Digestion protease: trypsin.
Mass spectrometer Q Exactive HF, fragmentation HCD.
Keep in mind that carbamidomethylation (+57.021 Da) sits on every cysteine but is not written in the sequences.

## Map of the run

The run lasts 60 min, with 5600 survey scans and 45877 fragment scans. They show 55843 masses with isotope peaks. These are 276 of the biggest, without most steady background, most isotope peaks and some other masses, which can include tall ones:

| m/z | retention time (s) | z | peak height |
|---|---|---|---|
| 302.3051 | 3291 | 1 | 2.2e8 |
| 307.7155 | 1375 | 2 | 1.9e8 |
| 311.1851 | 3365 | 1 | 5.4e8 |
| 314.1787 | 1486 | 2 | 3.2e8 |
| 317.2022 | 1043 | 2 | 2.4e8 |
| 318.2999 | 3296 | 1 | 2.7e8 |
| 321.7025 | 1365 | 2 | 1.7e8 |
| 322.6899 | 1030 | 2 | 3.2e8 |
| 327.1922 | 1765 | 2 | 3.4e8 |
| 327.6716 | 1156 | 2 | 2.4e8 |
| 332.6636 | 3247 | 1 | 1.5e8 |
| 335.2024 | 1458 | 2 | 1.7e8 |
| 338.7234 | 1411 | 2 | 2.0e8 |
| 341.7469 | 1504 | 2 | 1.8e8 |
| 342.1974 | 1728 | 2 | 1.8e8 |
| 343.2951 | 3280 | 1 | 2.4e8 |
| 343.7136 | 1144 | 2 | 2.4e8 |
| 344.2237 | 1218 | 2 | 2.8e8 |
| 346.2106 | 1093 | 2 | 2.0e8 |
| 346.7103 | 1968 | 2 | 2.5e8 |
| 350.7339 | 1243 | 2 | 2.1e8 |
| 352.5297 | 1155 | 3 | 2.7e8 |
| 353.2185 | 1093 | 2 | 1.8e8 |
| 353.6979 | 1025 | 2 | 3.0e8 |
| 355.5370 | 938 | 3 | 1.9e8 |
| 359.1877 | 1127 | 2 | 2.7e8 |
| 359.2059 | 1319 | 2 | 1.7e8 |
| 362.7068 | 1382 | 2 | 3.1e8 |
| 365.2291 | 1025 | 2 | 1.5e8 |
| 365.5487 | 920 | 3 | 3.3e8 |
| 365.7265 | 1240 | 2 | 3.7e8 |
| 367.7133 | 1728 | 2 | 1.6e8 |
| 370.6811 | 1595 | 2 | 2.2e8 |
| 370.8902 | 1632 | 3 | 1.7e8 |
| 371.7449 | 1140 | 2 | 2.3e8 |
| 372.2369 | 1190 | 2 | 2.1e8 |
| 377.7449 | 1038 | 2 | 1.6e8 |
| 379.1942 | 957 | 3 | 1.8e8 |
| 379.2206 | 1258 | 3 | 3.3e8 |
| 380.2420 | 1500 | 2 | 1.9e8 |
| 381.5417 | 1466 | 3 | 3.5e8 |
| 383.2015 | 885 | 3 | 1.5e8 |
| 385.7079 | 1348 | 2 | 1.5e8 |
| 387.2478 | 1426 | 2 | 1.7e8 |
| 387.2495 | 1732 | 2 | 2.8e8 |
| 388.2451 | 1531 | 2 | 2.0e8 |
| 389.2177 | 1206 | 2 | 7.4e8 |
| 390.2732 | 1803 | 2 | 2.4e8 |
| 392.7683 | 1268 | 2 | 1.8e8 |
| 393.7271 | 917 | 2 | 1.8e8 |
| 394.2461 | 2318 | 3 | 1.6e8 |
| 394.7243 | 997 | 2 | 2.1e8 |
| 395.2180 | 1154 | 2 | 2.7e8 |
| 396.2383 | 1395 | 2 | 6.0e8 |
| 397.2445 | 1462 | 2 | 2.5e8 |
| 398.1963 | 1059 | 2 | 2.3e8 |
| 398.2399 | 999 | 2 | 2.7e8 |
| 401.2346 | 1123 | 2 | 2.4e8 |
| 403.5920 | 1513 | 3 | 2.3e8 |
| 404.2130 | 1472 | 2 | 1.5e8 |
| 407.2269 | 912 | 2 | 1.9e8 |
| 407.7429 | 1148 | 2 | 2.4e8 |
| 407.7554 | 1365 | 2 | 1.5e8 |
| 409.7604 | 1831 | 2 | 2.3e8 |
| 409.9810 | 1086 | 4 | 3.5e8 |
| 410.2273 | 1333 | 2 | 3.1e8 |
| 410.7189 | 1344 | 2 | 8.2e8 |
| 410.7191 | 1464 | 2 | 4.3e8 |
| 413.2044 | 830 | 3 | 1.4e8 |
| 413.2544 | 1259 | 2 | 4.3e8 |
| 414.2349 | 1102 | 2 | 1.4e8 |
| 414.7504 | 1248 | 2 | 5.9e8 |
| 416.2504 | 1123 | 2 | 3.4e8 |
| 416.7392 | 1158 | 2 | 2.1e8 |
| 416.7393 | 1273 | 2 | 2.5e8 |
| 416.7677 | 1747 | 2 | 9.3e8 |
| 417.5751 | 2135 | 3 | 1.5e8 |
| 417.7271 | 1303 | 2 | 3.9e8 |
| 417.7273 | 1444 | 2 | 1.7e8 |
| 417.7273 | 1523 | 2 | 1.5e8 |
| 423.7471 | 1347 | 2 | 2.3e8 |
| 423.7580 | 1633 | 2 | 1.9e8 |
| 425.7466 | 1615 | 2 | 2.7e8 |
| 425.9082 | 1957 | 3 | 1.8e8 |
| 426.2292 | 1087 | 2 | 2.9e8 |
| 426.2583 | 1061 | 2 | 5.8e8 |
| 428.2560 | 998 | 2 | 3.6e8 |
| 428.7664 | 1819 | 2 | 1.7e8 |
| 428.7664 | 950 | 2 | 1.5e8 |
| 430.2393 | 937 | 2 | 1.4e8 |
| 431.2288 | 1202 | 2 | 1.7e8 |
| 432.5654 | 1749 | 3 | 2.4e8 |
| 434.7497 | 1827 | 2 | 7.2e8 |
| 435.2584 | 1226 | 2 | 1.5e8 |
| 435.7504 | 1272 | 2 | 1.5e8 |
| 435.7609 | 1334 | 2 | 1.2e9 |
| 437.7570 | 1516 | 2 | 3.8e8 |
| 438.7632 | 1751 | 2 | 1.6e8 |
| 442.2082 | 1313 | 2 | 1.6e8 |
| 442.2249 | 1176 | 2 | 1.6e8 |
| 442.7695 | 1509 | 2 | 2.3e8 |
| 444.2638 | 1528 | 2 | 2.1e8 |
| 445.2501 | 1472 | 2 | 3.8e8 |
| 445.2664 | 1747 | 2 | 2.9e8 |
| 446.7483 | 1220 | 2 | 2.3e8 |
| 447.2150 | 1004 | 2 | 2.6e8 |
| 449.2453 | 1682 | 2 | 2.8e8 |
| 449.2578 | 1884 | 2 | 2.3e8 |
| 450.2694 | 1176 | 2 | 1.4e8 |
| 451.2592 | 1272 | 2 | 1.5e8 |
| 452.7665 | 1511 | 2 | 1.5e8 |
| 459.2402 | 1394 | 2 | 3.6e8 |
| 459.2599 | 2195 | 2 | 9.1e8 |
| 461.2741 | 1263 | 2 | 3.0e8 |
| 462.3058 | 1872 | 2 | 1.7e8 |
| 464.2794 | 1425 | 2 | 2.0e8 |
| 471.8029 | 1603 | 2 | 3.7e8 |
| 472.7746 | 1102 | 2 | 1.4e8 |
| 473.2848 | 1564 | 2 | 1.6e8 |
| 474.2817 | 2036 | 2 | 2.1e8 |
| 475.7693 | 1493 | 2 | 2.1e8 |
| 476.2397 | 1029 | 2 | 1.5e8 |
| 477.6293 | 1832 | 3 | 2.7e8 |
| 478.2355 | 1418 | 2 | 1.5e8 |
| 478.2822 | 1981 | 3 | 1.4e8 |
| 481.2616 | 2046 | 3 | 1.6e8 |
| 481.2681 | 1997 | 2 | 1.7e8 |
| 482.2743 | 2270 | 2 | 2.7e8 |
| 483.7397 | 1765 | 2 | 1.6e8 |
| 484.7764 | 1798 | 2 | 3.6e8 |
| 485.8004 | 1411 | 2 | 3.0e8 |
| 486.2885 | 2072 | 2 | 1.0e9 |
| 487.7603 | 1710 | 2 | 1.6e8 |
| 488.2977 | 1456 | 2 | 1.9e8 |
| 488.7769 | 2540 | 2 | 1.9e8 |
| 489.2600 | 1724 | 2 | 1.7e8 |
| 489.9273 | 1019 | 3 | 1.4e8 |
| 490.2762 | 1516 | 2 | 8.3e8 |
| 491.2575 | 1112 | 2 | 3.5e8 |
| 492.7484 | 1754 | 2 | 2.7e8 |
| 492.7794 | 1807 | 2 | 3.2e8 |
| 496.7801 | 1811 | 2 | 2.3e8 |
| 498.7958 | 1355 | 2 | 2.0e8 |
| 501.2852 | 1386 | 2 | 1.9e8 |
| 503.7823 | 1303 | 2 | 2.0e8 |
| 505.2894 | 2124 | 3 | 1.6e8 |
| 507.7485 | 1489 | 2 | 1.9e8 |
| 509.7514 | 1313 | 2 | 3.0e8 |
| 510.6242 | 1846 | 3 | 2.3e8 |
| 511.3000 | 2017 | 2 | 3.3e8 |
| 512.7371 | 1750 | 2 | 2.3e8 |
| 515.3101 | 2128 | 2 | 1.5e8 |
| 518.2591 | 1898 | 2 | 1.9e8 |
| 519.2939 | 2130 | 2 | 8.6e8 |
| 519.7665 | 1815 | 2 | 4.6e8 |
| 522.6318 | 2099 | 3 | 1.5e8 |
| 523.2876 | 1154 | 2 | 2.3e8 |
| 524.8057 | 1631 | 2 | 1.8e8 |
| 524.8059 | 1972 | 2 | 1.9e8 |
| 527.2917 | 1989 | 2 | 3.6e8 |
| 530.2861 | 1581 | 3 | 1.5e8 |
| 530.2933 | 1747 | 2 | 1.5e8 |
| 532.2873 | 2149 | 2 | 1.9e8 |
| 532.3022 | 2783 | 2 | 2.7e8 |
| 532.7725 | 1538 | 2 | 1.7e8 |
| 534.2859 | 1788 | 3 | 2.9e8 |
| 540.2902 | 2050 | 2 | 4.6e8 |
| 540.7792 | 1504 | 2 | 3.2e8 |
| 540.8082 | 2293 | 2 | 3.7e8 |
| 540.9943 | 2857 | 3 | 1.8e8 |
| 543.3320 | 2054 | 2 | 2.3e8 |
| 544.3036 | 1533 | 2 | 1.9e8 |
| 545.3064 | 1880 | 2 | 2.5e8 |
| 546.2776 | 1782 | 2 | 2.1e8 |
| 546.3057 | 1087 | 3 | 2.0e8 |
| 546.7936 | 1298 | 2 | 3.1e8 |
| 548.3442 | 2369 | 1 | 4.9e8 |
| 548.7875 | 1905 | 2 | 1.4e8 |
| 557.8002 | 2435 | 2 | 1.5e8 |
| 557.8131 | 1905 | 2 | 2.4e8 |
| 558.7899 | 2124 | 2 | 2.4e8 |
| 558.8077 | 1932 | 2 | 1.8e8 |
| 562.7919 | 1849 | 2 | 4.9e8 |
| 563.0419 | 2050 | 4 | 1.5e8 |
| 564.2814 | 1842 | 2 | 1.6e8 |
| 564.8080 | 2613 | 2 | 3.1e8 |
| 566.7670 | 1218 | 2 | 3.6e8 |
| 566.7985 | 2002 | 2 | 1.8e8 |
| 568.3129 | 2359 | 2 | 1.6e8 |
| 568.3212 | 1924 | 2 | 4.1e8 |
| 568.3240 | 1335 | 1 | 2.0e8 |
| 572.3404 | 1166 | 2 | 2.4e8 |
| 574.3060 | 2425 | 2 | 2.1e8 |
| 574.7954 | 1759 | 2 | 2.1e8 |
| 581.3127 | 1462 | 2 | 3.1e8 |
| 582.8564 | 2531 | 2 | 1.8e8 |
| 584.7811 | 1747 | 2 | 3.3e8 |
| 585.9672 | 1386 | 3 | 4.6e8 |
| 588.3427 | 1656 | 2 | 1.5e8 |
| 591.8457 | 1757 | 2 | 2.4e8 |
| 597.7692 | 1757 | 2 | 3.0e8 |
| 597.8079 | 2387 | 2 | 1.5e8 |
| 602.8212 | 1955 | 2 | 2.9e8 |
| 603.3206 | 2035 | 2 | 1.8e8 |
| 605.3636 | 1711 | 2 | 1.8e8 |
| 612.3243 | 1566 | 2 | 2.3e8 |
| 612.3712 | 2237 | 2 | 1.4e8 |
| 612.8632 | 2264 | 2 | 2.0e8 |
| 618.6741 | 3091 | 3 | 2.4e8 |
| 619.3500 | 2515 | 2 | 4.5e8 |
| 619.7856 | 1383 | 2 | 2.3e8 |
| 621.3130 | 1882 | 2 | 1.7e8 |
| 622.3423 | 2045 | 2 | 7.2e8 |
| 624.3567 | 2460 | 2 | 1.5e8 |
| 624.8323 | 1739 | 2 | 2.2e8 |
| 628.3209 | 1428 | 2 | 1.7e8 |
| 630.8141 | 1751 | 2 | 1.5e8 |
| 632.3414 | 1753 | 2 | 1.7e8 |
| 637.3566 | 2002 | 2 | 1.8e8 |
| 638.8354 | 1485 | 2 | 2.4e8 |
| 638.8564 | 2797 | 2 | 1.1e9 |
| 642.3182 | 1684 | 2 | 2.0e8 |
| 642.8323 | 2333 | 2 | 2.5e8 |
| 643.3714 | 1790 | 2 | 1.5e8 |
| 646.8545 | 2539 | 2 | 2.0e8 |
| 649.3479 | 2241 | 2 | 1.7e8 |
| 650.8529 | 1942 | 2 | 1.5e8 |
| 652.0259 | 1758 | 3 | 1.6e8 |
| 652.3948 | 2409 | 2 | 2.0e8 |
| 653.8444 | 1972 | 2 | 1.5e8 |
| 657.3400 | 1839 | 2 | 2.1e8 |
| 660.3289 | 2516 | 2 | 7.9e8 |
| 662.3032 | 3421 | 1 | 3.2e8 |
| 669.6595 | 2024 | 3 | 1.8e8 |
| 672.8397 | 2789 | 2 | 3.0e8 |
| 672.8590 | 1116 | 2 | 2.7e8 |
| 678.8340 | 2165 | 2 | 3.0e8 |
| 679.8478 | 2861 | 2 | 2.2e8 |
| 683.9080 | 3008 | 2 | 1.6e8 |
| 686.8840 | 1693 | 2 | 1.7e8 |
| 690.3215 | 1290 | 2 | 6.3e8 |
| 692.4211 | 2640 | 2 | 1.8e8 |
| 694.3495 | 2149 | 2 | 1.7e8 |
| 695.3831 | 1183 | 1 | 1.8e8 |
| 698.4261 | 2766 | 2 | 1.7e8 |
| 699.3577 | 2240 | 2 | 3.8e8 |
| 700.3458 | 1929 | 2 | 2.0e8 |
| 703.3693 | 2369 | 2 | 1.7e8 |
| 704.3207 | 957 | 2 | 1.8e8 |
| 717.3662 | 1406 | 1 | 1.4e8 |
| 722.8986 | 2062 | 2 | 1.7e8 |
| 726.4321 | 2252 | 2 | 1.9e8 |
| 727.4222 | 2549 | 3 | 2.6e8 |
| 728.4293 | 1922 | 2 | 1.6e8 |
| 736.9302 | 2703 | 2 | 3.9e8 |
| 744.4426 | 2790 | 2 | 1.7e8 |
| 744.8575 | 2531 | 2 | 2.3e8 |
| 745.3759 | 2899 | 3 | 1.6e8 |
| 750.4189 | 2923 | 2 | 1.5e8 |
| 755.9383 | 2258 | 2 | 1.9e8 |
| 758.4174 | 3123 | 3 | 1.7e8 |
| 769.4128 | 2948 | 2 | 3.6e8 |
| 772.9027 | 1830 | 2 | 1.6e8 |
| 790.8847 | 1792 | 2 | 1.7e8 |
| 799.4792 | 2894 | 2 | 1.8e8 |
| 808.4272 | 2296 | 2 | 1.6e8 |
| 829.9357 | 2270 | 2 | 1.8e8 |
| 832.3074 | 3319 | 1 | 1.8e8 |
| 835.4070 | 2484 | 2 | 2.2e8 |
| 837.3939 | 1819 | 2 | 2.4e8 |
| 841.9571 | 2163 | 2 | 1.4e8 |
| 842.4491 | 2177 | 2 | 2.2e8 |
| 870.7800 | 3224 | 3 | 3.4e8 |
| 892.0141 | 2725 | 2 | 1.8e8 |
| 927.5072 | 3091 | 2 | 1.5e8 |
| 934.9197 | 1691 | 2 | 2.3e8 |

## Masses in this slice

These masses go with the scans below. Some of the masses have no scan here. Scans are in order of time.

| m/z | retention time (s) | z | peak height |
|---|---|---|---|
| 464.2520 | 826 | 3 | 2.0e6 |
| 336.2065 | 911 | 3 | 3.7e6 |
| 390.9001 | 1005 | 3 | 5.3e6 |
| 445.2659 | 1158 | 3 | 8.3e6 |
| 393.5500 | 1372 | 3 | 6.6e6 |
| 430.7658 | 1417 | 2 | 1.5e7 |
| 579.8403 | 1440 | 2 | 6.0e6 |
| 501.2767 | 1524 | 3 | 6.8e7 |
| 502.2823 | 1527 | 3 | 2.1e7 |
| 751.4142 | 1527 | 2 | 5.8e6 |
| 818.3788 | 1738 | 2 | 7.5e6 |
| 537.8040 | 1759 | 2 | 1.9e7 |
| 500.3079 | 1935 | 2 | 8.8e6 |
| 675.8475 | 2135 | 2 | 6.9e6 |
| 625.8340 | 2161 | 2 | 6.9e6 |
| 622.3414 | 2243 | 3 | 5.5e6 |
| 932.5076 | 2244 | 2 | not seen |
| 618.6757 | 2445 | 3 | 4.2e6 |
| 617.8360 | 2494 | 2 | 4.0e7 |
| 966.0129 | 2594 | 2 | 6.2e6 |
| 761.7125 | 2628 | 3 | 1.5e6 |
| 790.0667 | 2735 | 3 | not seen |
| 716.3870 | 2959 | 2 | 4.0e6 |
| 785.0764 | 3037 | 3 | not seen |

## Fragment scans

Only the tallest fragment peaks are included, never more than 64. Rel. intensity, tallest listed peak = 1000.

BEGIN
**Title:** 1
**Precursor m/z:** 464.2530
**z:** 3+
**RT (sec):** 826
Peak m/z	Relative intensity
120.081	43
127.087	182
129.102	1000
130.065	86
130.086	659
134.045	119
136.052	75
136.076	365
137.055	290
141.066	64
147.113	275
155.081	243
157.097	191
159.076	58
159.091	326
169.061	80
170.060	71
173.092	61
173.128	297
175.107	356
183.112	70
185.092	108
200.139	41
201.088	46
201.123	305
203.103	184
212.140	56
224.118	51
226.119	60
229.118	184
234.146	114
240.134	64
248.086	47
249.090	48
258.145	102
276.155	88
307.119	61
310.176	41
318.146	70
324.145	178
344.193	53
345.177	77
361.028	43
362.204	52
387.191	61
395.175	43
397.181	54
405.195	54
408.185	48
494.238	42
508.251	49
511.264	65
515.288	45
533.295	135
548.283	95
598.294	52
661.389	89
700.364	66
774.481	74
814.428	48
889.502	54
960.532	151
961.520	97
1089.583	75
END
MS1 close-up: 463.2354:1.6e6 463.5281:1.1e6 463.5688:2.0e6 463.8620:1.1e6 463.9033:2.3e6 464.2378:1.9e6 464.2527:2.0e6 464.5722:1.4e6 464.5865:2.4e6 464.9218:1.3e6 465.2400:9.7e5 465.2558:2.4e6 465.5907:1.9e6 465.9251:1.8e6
Interpretation: TTVEADLKKEEK (very high)
Fragment ions: {"129.102": "y1-H2O", "130.086": "y1-NH3", "147.113": "y1", "175.107": "a2", "185.092": "b2-H2O", "203.103": "b2", "258.145": "y2-H2O", "276.155": "y2", "387.191": "y3-H2O", "405.195": "y3", "515.288": "y4-H2O", "533.295": "y4", "661.389": "y5", "774.481": "y6", "889.502": "y7", "960.532": "y8", "1089.583": "y9"}

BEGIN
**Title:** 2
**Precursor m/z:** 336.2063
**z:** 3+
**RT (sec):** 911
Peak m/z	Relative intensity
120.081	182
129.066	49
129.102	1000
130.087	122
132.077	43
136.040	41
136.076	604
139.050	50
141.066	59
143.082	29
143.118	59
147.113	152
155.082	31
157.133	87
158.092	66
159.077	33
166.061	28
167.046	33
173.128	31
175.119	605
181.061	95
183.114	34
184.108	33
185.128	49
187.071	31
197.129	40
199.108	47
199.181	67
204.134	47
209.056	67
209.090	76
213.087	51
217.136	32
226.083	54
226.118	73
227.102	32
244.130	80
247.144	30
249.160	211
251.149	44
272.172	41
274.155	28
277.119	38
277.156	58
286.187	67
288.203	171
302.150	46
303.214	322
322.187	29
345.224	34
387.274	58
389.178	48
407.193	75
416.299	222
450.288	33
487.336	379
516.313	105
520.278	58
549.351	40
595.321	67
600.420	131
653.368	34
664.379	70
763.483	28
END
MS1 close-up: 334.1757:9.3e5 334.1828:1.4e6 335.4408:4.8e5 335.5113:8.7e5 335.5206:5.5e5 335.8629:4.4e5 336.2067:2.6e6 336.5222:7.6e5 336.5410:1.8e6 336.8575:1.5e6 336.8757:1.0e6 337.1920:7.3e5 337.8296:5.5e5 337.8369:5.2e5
Interpretation: DKYLALKR (very high)
Fragment ions: {"136.076": "imm(Y)", "157.133": "internal LA-CO", "158.092": "y1-NH3", "175.119": "y1", "185.128": "internal LA", "226.118": "b2-H2O", "227.102": "b2-NH3", "244.130": "b2", "249.160": "internal YL-CO", "277.156": "internal YL", "286.187": "y2-NH3", "303.214": "y2", "389.178": "b3-H2O", "407.193": "b3", "416.299": "y3", "487.336": "y4", "520.278": "b4", "600.420": "y5", "763.483": "y6"}

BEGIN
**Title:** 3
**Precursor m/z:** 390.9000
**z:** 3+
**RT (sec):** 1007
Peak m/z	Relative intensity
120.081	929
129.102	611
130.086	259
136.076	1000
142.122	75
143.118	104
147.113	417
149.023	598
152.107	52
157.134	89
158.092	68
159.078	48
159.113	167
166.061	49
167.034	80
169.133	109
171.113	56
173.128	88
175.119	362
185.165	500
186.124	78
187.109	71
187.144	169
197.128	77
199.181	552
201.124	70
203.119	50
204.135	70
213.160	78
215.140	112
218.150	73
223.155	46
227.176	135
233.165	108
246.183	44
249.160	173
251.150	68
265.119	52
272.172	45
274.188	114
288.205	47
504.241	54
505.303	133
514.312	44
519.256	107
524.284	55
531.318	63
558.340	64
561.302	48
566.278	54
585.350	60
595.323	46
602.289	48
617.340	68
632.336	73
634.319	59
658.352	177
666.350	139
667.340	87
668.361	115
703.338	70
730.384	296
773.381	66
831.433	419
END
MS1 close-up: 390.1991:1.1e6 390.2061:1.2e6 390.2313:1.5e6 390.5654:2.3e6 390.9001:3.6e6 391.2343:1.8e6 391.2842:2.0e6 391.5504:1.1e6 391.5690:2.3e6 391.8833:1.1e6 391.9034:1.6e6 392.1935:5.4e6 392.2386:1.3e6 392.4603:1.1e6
Interpretation: IILTGDRPTGK (very high)
Fragment ions: {"129.102": "y1-H2O", "130.086": "y1-NH3", "147.113": "y1", "186.124": "y2-H2O", "187.109": "y2-NH3", "199.181": "a2", "204.135": "y2", "227.176": "b2", "558.340": "y5", "730.384": "y7", "831.433": "y8"}

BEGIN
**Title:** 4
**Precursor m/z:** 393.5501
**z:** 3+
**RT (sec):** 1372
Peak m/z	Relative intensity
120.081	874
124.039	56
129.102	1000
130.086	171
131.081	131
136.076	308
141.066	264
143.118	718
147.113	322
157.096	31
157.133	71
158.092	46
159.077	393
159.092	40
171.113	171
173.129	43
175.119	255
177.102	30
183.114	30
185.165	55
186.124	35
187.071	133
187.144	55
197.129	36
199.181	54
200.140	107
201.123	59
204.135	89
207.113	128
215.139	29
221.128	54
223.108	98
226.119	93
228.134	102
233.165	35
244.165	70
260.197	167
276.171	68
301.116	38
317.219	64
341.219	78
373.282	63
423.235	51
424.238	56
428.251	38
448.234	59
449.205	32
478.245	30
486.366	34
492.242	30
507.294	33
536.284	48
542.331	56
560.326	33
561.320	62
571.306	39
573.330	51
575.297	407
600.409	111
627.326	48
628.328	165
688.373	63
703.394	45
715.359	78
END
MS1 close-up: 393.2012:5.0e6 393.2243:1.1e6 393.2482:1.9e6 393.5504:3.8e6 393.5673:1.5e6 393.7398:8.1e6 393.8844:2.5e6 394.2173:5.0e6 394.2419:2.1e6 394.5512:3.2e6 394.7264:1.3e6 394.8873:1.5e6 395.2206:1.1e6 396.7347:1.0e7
Interpretation: GLASFKPTAMR (very high)
Fragment ions: {"120.081": "imm(F)", "143.118": "a2", "158.092": "y1-NH3", "171.113": "b2", "175.119": "y1", "478.245": "y4", "575.297": "y5", "703.394": "y6"}

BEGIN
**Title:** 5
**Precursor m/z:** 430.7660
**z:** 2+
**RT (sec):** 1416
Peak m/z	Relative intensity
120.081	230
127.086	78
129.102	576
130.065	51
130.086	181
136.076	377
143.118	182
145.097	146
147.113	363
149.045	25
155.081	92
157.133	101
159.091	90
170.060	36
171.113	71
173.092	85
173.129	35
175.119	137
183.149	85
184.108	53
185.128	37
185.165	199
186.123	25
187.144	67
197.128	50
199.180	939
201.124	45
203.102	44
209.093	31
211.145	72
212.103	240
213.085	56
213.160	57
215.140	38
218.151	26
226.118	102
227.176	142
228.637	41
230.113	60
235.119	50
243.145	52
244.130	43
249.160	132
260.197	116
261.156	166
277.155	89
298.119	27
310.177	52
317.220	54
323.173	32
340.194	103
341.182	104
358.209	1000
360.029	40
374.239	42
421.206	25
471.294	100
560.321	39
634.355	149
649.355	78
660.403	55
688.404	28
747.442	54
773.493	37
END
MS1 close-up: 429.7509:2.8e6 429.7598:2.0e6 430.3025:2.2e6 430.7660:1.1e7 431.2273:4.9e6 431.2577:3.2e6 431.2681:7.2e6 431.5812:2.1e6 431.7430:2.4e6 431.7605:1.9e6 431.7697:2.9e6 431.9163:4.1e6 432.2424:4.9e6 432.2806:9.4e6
Interpretation: IIYLPNK (high)
Fragment ions: {"129.102": "y1-H2O", "130.086": "y1-NH3", "136.076": "imm(Y)", "147.113": "y1", "183.149": "internal LP-CO", "184.108": "internal PN-CO", "199.180": "a2", "211.145": "internal LP", "212.103": "internal PN", "227.176": "b2", "243.145": "y2-H2O", "244.130": "y2-NH3", "249.160": "internal IY-CO", "261.156": "y2", "277.155": "internal IY", "341.182": "y3-NH3", "358.209": "y3", "471.294": "y4", "634.355": "y5", "747.442": "y6"}

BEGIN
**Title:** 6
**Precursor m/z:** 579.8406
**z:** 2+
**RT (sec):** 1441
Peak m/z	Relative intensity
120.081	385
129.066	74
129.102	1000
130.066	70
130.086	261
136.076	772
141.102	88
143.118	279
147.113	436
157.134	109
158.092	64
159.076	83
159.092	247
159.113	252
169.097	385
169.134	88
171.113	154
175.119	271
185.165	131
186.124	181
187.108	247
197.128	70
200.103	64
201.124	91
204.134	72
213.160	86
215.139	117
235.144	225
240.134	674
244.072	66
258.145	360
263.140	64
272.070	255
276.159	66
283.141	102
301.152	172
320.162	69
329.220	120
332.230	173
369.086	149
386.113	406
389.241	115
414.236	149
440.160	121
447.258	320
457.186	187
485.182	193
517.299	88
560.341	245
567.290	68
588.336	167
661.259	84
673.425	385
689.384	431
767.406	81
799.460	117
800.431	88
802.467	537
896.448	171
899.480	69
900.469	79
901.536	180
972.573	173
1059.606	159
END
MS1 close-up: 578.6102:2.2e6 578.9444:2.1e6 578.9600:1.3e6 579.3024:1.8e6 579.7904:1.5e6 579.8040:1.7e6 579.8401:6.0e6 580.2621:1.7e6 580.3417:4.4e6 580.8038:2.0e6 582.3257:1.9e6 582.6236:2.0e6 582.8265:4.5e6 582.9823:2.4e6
Interpretation: VSAVLTAQIEK (very high)
Fragment ions: {"129.102": "y1-H2O", "130.086": "y1-NH3", "147.113": "y1", "159.113": "a2", "169.097": "b2-H2O", "187.108": "b2", "240.134": "b3-H2O", "258.145": "b3", "276.159": "y2", "283.141": "internal TAQ-H2O", "301.152": "internal TAQ", "389.241": "y3", "414.236": "internal LTAQ", "517.299": "y4", "588.336": "y5", "689.384": "y6", "802.467": "y7", "901.536": "y8", "972.573": "y9", "1059.606": "y10"}

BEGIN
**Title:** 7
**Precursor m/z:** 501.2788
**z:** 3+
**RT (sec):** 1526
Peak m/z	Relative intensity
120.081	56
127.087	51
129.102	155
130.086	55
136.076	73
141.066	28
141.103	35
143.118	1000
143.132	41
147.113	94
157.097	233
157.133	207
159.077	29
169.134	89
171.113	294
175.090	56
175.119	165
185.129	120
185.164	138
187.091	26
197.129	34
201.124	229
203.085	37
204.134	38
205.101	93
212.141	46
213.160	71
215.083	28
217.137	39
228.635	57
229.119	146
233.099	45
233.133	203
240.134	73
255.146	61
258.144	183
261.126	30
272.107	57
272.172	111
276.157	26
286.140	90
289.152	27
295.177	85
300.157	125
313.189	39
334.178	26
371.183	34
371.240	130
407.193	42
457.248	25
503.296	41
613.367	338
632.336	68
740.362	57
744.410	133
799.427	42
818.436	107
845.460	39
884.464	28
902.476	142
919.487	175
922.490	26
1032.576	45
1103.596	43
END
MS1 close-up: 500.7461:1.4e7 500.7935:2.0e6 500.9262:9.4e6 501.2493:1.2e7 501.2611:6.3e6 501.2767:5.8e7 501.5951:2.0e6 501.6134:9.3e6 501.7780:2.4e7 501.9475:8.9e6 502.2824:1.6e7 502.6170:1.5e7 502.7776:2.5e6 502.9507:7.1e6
Interpretation: AVDIAITSVEEAKR (very high)
Fragment ions: {"143.118": "a2", "171.113": "b2", "175.119": "y1", "258.144": "a3", "286.140": "b3", "300.157": "internal DIA", "503.296": "y4", "632.336": "y5", "818.436": "y7", "919.487": "y8", "1032.576": "y9", "1103.596": "y10"}

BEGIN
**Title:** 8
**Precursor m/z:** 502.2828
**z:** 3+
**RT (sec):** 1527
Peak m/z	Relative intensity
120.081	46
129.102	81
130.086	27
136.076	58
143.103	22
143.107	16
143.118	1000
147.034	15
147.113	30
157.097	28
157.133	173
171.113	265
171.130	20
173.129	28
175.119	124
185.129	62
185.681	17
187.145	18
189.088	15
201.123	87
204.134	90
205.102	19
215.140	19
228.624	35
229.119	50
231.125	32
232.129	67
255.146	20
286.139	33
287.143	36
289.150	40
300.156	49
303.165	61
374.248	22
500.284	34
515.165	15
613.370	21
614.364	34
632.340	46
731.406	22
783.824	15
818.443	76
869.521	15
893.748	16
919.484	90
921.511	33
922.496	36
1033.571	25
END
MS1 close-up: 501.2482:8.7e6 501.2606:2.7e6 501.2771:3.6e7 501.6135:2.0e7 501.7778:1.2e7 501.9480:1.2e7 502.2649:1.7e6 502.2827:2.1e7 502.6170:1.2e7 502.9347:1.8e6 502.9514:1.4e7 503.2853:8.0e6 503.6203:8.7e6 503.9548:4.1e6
Interpretation: AVDIAITSVEEAKR selected as M+3 (very high)
Fragment ions: {"143.118": "a2", "157.133": "internal IA-CO", "171.113": "b2", "175.119": "y1", "185.129": "internal IA", "187.145": "internal IT-CO", "189.088": "internal TS", "201.123": "internal DI-CO", "215.140": "internal IT", "229.119": "internal DI", "286.139": "b3", "300.156": "internal DIA", "374.248": "y3", "632.340": "y5", "731.406": "y6", "818.443": "y7", "919.484": "y8"}

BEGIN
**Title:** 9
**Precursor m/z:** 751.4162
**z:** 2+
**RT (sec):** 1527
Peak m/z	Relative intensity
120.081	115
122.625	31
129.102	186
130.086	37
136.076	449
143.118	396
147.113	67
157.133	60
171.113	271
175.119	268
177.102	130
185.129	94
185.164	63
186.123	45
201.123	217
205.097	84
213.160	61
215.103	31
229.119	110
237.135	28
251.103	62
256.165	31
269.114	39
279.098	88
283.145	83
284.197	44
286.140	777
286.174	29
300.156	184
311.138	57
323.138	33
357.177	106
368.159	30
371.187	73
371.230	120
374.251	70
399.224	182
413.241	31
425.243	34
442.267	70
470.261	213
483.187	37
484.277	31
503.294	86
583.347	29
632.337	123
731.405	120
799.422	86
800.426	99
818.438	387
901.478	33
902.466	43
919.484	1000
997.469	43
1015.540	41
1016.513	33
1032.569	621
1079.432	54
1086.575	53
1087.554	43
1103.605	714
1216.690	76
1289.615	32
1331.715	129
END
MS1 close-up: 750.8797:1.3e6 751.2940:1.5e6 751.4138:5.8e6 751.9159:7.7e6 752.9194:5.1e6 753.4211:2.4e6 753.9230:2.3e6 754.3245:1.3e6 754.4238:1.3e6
Same neutral mass as scan 7, at another charge and at about the same time. Shared peaks include scan 7's b3, y1, y4, y5, y7, y8, y9 and y10.
Interpretation: AVDIAITSVEEAKR (very high)
Fragment ions: {"143.118": "a2", "157.133": "internal IA-CO", "171.113": "b2", "175.119": "y1", "185.129": "internal IA", "201.123": "internal DI-CO", "215.103": "internal VD", "229.119": "internal DI", "286.140": "b3", "286.174": "internal AIT", "300.156": "internal DIA", "371.230": "a4", "374.251": "y3", "399.224": "b4", "413.241": "internal DIAI", "442.267": "a5", "470.261": "b5", "503.294": "y4", "583.347": "b6", "632.337": "y5", "731.405": "y6", "800.426": "y7-H2O", "818.438": "y7", "901.478": "y8-H2O", "902.466": "y8-NH3", "919.484": "y8", "1015.540": "y9-NH3", "1032.569": "y9", "1086.575": "y10-NH3", "1103.605": "y10", "1216.690": "y11", "1331.715": "y12"}

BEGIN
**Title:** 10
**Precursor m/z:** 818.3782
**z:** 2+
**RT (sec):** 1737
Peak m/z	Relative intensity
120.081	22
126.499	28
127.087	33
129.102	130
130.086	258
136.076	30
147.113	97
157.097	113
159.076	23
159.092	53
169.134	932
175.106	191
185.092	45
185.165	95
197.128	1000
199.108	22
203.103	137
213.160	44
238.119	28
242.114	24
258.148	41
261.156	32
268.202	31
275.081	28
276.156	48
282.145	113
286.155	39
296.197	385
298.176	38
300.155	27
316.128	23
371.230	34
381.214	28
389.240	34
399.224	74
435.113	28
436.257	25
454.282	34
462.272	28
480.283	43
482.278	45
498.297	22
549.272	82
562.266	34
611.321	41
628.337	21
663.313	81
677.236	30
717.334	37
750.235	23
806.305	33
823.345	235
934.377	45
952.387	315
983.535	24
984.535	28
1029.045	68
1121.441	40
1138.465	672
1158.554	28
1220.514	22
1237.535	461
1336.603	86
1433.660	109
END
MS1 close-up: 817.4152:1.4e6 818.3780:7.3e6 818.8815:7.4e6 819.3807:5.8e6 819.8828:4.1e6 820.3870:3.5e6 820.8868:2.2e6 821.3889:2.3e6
Interpretation: TTPVVWECNCLEK (very high)
Fragment ions: {"129.102": "y1-H2O", "130.086": "y1-NH3", "147.113": "y1", "159.092": "imm(W)", "169.134": "internal PV-CO", "175.106": "a2", "185.092": "b2-H2O", "197.128": "internal PV", "199.108": "internal TP", "203.103": "b2", "258.148": "y2-H2O", "275.081": "internal CN", "276.156": "y2", "282.145": "b3-H2O", "286.155": "internal VW", "296.197": "internal PVV", "298.176": "internal TPV", "300.155": "b3", "316.128": "internal WE", "371.230": "y3-H2O", "381.214": "b4-H2O", "389.240": "y3", "399.224": "b4", "435.113": "internal CNC", "480.283": "b5-H2O", "482.278": "internal PVVW", "498.297": "b5", "549.272": "y4", "611.321": "internal PVVWE", "663.313": "y5", "717.334": "y11++", "823.345": "y6", "934.377": "y7-H2O", "952.387": "y7", "1121.441": "y8-NH3", "1138.465": "y8", "1220.514": "y9-NH3", "1237.535": "y9", "1336.603": "y10", "1433.660": "y11"}

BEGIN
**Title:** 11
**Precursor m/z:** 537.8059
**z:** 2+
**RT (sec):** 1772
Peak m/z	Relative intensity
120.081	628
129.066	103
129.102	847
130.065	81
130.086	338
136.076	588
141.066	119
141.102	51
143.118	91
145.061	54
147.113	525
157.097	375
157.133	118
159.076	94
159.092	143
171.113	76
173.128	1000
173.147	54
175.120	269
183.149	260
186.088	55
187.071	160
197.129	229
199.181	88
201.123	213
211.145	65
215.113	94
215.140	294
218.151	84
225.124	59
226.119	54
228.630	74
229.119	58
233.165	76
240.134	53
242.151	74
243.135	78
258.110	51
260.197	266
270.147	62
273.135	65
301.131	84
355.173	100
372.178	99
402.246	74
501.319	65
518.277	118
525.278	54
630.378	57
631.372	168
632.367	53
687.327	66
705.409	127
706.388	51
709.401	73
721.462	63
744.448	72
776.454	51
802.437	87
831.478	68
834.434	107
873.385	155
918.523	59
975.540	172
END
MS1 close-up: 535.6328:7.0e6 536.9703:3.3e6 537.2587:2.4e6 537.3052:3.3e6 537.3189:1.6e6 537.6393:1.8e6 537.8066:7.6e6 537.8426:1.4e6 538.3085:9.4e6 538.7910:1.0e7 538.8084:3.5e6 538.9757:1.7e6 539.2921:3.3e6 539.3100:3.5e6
Interpretation: VGSSIIEELK (very high)
Fragment ions: {"129.102": "a2", "130.086": "y1-NH3", "147.113": "y1", "157.097": "b2", "226.119": "b3-H2O", "260.197": "y2", "372.178": "internal IEE", "518.277": "y4", "631.372": "y5", "744.448": "y6", "831.478": "y7", "918.523": "y8", "975.540": "y9"}

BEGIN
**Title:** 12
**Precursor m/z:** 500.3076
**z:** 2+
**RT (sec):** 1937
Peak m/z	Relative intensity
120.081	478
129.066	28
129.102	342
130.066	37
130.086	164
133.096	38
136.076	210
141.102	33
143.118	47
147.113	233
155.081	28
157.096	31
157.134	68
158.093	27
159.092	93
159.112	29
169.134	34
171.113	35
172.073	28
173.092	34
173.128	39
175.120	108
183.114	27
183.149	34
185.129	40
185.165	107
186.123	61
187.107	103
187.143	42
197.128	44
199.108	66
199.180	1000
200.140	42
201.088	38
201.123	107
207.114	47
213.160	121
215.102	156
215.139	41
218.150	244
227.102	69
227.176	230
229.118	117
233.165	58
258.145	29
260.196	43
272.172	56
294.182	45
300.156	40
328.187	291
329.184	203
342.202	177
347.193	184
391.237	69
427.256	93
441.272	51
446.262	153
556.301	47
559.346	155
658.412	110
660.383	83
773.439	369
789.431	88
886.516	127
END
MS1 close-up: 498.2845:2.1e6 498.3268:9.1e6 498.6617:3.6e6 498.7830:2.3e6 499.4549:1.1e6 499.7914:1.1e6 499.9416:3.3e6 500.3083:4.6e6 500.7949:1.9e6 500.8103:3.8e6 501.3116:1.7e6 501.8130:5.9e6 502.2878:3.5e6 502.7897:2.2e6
Interpretation: LLDVLVEAK (very high)
Fragment ions: {"129.102": "y1-H2O", "130.086": "y1-NH3", "147.113": "y1", "173.092": "internal EA-CO", "185.165": "internal VL-CO", "187.107": "internal DV-CO", "199.180": "a2", "200.140": "y2-H2O", "201.088": "internal EA", "201.123": "y2-NH3", "213.160": "internal VL", "215.102": "internal DV", "218.150": "y2", "227.176": "b2", "229.118": "internal LD", "300.156": "internal VEA", "328.187": "internal LDV", "329.184": "y3-H2O", "342.202": "b3", "347.193": "y3", "427.256": "internal DVLV", "441.272": "b4", "446.262": "y4", "559.346": "y5", "658.412": "y6", "773.439": "y7"}

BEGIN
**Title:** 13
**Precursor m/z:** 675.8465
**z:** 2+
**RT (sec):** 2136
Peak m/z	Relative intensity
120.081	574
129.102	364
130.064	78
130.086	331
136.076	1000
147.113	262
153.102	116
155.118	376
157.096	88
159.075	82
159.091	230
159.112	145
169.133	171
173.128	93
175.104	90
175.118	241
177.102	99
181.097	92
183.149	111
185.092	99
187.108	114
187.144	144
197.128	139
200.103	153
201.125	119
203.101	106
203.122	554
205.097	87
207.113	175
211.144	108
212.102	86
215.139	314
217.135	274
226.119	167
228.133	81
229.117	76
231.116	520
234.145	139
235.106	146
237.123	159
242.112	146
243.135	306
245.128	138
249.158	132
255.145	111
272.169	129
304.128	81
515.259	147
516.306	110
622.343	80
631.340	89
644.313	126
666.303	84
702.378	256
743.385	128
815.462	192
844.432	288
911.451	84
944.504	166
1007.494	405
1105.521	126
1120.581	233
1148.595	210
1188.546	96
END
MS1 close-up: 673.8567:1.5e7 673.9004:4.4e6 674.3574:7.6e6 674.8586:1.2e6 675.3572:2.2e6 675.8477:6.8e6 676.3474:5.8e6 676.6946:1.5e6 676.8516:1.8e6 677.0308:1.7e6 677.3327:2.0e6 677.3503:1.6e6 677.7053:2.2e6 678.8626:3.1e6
Interpretation: TTGFEIADEIVR (very high)
Fragment ions: {"120.081": "imm(F)", "175.118": "y1", "185.092": "b2-H2O", "203.101": "b2", "242.112": "b3-H2O", "631.340": "y5", "702.378": "y6", "815.462": "y7", "944.504": "y8", "1148.595": "y10"}

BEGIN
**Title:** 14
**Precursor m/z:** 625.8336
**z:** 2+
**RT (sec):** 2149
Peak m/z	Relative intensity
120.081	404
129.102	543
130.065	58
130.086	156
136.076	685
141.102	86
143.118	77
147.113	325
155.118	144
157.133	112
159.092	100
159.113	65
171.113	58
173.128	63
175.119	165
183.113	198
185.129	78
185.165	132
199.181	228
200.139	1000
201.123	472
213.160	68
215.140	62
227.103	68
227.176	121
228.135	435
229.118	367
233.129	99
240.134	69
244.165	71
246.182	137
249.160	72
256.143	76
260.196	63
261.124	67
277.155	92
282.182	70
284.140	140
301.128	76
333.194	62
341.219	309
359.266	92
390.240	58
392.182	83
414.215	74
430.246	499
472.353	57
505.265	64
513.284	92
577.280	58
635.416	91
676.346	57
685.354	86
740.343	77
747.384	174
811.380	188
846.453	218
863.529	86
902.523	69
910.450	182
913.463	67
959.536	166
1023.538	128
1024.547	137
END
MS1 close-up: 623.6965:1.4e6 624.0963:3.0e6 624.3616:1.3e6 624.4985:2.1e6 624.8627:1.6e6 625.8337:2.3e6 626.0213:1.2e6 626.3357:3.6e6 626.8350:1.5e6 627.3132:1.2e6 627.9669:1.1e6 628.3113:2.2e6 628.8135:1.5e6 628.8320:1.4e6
Interpretation: NLLVAYM[+15.9949]PWK (very high)
Fragment ions: {"129.102": "y1-H2O", "130.086": "y1-NH3", "136.076": "imm(Y)", "143.118": "internal VA-CO", "147.113": "y1", "159.092": "imm(W)", "171.113": "internal VA", "185.165": "internal LV-CO", "199.181": "internal LL-CO", "200.139": "a2", "213.160": "internal LV", "227.176": "internal LL", "228.135": "b2", "256.143": "internal PW-CO", "284.140": "internal PW", "333.194": "y2", "341.219": "b3", "430.246": "y3", "513.284": "y4-CH4SO", "577.280": "y4", "676.346": "y5-CH4SO", "740.343": "y5", "747.384": "y6-CH4SO", "811.380": "y6", "846.453": "y7-CH4SO", "910.450": "y7", "959.536": "y8-CH4SO", "1023.538": "y8", "1024.547": "y8 M+1"}

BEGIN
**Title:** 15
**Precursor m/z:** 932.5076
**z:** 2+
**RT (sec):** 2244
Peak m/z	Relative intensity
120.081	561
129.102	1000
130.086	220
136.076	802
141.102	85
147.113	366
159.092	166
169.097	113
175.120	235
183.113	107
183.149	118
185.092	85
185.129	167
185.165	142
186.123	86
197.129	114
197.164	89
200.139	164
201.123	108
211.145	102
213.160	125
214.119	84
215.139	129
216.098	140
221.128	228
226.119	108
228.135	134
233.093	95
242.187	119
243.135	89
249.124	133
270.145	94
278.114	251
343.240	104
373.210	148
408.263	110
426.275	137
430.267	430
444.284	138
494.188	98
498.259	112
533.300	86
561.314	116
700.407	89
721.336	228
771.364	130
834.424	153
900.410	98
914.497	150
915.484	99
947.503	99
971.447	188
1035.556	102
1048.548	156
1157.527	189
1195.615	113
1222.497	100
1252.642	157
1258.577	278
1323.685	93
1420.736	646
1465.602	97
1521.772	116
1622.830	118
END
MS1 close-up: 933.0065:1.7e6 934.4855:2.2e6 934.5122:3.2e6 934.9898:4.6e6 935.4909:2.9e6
Interpretation: KLTTPAGFTLICMPSVK (very high)
Fragment ions: {"120.081": "imm(F)", "129.102": "y1-H2O", "130.086": "y1-NH3", "147.113": "y1", "226.119": "internal PAG", "242.187": "b2", "270.145": "internal TPA", "343.240": "b3", "426.275": "b4-H2O", "430.267": "y4", "444.284": "b4", "561.314": "y5", "721.336": "y6", "834.424": "y7", "947.503": "y8", "1048.548": "y9", "1195.615": "y10", "1252.642": "y11", "1323.685": "y12", "1420.736": "y13", "1521.772": "y14", "1622.830": "y15"}
Further peaks fit a co-eluting peptide: YNTDITWAESWSTYK (2+), giving b2 278.114, b4 494.188, y4 498.259, y6 771.364, y7 900.410, y8 971.447, y9 1157.527, y10 1258.577

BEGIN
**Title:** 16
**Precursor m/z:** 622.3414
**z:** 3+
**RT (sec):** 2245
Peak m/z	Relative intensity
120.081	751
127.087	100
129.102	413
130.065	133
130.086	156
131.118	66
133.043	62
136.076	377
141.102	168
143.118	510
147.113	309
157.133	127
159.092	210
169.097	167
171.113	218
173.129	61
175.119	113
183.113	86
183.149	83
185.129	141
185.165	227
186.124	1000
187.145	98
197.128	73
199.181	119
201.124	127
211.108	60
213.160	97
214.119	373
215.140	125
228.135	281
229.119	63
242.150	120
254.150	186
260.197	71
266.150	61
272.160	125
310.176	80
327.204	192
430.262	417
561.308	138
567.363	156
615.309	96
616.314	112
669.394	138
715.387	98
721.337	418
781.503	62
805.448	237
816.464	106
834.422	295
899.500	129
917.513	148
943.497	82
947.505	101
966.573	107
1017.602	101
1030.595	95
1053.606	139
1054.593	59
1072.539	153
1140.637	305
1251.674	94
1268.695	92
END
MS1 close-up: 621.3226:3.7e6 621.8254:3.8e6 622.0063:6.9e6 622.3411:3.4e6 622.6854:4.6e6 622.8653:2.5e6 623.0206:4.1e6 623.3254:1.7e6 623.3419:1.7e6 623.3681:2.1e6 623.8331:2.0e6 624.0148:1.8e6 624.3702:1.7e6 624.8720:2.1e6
Interpretation: KLTTPAGFTLICMPSVK selected as M+1 (very high)
Fragment ions: {"120.081": "imm(F)", "129.102": "y1-H2O", "130.086": "y1-NH3", "133.043": "imm(C(cam))", "147.113": "y1", "430.262": "y4", "561.308": "y5", "669.394": "b7", "721.337": "y6", "816.464": "b8", "834.422": "y7", "899.500": "b9-H2O", "917.513": "b9", "947.505": "y8", "1030.595": "b10"}

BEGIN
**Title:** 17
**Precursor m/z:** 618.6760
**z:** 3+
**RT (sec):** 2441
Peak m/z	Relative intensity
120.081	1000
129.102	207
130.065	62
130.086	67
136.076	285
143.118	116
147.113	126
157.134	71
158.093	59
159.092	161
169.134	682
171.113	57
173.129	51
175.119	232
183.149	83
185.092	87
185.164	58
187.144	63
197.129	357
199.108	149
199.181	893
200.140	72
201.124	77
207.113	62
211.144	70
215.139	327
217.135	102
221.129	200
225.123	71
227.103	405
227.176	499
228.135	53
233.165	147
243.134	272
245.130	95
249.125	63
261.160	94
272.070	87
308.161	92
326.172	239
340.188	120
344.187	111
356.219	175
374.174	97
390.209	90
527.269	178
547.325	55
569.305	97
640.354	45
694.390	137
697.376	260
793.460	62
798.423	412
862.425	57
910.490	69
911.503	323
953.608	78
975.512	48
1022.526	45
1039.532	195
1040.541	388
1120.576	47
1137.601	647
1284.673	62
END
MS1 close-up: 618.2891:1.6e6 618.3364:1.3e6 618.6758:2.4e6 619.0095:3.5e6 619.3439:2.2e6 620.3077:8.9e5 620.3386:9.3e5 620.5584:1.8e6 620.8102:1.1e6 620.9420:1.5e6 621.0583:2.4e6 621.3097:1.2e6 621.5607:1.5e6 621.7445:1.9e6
Interpretation: LLELTFPEITGIHTNR (very high)
Fragment ions: {"120.081": "imm(F)", "143.118": "internal GI-CO", "158.093": "y1-NH3", "171.113": "internal GI", "175.119": "y1", "187.144": "internal LT-CO", "197.129": "internal LT-H2O", "199.108": "internal PE-CO", "199.181": "a2", "215.139": "internal LT", "217.135": "internal FP-CO", "221.129": "internal TF-CO", "225.123": "internal LE-H2O", "227.103": "internal PE", "227.176": "b2", "243.134": "internal LE", "245.130": "internal FP", "249.125": "internal TF", "340.188": "y6-H2O++", "356.219": "b3", "374.174": "internal FPE", "390.209": "y3", "527.269": "y4", "569.305": "y10++", "640.354": "y5", "697.376": "y6", "798.423": "y7", "911.503": "y8", "1040.541": "y9", "1120.576": "y10-NH3", "1137.601": "y10", "1284.673": "y11"}

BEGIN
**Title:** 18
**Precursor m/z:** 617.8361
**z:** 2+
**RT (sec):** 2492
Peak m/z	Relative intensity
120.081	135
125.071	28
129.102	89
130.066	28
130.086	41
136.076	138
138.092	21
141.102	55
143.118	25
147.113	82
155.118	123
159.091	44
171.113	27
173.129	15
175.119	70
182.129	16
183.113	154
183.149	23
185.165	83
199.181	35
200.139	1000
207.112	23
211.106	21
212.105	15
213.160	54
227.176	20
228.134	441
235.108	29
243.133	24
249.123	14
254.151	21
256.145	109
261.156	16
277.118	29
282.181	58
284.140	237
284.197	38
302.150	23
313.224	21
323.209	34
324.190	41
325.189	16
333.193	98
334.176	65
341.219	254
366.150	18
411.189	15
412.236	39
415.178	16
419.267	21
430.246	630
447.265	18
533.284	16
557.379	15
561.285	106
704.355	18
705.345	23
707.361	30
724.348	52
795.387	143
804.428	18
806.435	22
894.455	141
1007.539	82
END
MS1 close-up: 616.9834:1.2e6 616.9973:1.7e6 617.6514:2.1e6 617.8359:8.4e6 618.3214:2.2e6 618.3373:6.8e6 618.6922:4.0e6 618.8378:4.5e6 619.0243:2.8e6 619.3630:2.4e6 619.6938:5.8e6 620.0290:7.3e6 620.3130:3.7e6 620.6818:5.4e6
Against scan 14, the neutral mass is about 16.00 Da lighter. The peaks in common include scan 14's b2, b3, y1, y2 and y3. Moved by the same mass: that scan's y4 to 561.285, y5 to 724.348, y6 to 795.387, y7 to 894.455, y8 to 1007.539.
Interpretation: NLLVAYMPWK (very high)
Fragment ions: {"129.102": "y1-H2O", "130.086": "y1-NH3", "136.076": "imm(Y)", "143.118": "internal VA-CO", "147.113": "y1", "159.091": "imm(W)", "171.113": "internal VA", "185.165": "internal LV-CO", "199.181": "internal LL-CO", "200.139": "a2", "207.112": "internal AY-CO", "211.106": "b2-NH3", "213.160": "internal LV", "227.176": "internal LL", "228.134": "b2", "235.108": "internal AY", "256.145": "internal PW-CO", "284.140": "internal PW", "284.197": "internal LVA", "313.224": "a3", "323.209": "b3-H2O", "324.190": "b3-NH3", "333.193": "y2", "334.176": "internal VAY", "341.219": "b3", "366.150": "internal AYM", "412.236": "y3-H2O", "415.178": "internal MPW", "430.246": "y3", "561.285": "y4", "724.348": "y5", "795.387": "y6", "894.455": "y7", "1007.539": "y8"}

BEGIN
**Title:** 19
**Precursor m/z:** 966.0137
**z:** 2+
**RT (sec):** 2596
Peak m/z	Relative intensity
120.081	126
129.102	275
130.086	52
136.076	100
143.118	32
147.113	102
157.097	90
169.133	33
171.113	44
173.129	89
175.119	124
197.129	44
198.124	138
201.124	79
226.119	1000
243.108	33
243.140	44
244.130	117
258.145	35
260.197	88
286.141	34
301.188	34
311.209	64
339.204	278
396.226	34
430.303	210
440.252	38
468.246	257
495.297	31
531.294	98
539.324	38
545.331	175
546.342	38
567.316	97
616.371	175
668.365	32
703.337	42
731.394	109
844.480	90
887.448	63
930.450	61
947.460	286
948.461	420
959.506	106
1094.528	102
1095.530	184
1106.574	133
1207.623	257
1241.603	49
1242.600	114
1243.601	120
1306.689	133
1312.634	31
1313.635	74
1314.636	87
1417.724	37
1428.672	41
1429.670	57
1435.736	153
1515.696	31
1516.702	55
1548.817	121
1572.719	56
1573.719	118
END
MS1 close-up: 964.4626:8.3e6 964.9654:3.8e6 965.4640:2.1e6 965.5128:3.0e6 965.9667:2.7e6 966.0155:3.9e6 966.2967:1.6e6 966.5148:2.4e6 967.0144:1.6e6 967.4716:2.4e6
Interpretation: GVPQIEVTFDIDAN[+0.9840]GILK selected as M+1 (low)
Fragment ions: {"120.081": "imm(F)", "129.102": "a2", "130.086": "y1-NH3", "147.113": "y1", "157.097": "b2", "260.197": "y2", "286.141": "internal N[+0.9840]GI", "339.204": "internal PQI", "430.303": "y4", "468.246": "internal PQIE", "495.297": "b5", "545.331": "y5", "567.316": "internal PQIEV", "616.371": "y6", "668.365": "internal PQIEVT", "731.394": "y7", "844.480": "y8", "959.506": "y9", "1106.574": "y10", "1207.623": "y11", "1306.689": "y12", "1417.724": "y13-H2O", "1435.736": "y13", "1548.817": "y14"}

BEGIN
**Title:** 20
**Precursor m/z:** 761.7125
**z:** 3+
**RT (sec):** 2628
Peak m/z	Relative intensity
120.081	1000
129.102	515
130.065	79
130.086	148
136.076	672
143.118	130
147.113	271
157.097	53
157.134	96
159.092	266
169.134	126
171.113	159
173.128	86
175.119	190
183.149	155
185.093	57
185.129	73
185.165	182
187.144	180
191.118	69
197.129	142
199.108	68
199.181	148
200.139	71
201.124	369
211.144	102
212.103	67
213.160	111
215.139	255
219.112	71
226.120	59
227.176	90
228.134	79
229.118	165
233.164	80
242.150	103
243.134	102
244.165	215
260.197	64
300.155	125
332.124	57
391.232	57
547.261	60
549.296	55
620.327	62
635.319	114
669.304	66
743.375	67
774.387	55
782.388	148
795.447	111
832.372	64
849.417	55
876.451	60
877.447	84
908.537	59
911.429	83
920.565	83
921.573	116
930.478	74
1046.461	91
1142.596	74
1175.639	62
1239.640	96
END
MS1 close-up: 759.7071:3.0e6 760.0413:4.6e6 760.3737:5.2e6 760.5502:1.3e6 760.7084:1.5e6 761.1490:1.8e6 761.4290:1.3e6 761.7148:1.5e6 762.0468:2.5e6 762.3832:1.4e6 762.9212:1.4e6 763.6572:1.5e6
Interpretation: VIPVIEDDYVDIEFGTGCLK selected as M+1 (high)
Fragment ions: {"120.081": "imm(F)", "129.102": "y1-H2O", "130.086": "y1-NH3", "136.076": "imm(Y)", "147.113": "y1", "185.165": "a2", "213.160": "b2", "260.197": "y2", "635.319": "y6", "782.388": "y7", "911.429": "y8"}

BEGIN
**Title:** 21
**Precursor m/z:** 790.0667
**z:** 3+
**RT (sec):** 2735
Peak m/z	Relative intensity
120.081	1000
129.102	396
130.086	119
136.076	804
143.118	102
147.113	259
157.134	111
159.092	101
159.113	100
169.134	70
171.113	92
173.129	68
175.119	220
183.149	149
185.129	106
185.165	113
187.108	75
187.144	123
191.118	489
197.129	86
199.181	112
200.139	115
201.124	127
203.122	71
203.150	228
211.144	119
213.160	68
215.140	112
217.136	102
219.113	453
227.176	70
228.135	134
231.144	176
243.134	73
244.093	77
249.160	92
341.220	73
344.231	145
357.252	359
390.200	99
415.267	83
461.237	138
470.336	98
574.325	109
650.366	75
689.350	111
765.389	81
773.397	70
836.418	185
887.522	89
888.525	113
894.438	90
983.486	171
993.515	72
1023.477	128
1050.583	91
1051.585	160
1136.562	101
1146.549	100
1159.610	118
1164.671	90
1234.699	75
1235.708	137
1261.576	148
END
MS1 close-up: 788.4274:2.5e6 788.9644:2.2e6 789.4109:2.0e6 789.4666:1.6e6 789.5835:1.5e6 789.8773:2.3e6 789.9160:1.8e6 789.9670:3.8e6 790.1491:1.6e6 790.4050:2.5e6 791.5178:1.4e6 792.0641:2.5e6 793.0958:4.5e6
Interpretation: SVNESLNNLFIIEEDYQALR selected as M+1 (high)
Fragment ions: {"120.081": "imm(F)", "136.076": "imm(Y)", "159.113": "a2", "175.119": "y1", "187.108": "b2", "650.366": "y5", "765.389": "y6", "894.438": "y7", "1023.477": "y8", "1136.562": "y9"}

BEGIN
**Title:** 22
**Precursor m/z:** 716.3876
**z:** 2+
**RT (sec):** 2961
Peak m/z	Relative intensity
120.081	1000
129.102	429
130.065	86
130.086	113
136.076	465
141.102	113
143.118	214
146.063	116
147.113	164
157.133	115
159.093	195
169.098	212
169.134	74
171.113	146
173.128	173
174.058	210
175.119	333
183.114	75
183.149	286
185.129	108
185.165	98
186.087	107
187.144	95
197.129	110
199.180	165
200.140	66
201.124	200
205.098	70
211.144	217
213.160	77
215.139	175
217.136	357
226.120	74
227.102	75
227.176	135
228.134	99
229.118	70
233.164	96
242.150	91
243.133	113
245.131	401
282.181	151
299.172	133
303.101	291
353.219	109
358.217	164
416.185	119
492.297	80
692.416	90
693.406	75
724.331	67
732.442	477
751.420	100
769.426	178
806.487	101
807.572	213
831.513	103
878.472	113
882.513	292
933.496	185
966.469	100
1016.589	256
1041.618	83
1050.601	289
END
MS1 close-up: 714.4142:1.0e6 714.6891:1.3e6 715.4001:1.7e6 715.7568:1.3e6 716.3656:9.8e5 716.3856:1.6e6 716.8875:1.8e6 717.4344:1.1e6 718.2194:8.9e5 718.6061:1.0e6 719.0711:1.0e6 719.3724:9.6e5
Interpretation: [+42.0106]-MELGQVPLLFSR (very high)
Fragment ions: {"120.081": "imm(F)", "146.063": "a1", "174.058": "b1", "175.119": "y1", "299.172": "internal LGQ", "303.101": "b2", "416.185": "b3", "732.442": "y6", "831.513": "y7", "1016.589": "y9"}

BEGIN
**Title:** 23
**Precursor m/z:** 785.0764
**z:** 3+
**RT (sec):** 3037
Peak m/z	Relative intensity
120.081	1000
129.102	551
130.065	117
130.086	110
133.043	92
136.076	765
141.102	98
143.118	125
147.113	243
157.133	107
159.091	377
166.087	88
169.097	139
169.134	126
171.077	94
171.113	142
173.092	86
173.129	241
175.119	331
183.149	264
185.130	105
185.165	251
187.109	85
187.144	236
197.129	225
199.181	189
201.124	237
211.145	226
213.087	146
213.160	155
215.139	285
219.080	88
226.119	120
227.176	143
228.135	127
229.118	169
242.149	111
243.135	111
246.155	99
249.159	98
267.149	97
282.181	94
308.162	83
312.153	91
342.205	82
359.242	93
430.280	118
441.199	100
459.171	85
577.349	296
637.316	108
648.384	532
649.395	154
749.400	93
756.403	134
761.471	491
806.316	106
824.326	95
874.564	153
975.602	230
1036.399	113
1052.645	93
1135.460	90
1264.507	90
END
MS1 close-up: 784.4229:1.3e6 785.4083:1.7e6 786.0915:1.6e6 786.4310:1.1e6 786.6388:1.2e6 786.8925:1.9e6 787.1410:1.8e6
Interpretation: ITSCCTTPDVELTLLAFALAR selected as M+1 (high)
Fragment ions: {"120.081": "imm(F)", "133.043": "imm(C(cam))", "175.119": "y1", "187.144": "a2", "197.129": "b2-H2O", "215.139": "b2", "246.155": "y2", "312.153": "internal PDV", "342.205": "internal VEL", "359.242": "y3", "430.280": "y4", "441.199": "internal PDVE", "577.349": "y5", "648.384": "y6", "761.471": "y7", "806.316": "b7-H2O", "824.326": "b7", "874.564": "y8", "975.602": "y9", "1036.399": "b9", "1135.460": "b10", "1264.507": "b11"}

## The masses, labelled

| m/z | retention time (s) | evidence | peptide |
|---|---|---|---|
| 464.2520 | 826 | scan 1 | TTVEADLKKEEK |
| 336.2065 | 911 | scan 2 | DKYLALKR |
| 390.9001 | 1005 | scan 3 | IILTGDRPTGK |
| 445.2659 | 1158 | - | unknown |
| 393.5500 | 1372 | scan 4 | GLASFKPTAMR |
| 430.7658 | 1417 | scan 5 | IIYLPNK |
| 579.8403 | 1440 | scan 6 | VSAVLTAQIEK |
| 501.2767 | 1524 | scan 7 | AVDIAITSVEEAKR |
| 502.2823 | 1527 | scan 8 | AVDIAITSVEEAKR selected as M+3 |
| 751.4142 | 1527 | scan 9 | AVDIAITSVEEAKR |
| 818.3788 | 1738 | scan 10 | TTPVVWECNCLEK |
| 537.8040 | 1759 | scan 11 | VGSSIIEELK |
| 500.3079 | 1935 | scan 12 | LLDVLVEAK |
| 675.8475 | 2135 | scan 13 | TTGFEIADEIVR |
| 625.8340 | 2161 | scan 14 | NLLVAYM[+15.9949]PWK |
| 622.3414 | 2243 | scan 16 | KLTTPAGFTLICMPSVK selected as M+1 |
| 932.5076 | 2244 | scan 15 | KLTTPAGFTLICMPSVK |
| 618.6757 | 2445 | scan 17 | LLELTFPEITGIHTNR |
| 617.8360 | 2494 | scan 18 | NLLVAYMPWK |
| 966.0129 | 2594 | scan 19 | GVPQIEVTFDIDAN[+0.9840]GILK selected as M+1 (uncertain) |
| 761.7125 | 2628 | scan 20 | VIPVIEDDYVDIEFGTGCLK selected as M+1 |
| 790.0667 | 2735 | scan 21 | SVNESLNNLFIIEEDYQALR selected as M+1 |
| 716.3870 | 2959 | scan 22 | [+42.0106]-MELGQVPLLFSR |
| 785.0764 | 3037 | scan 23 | ITSCCTTPDVELTLLAFALAR selected as M+1 |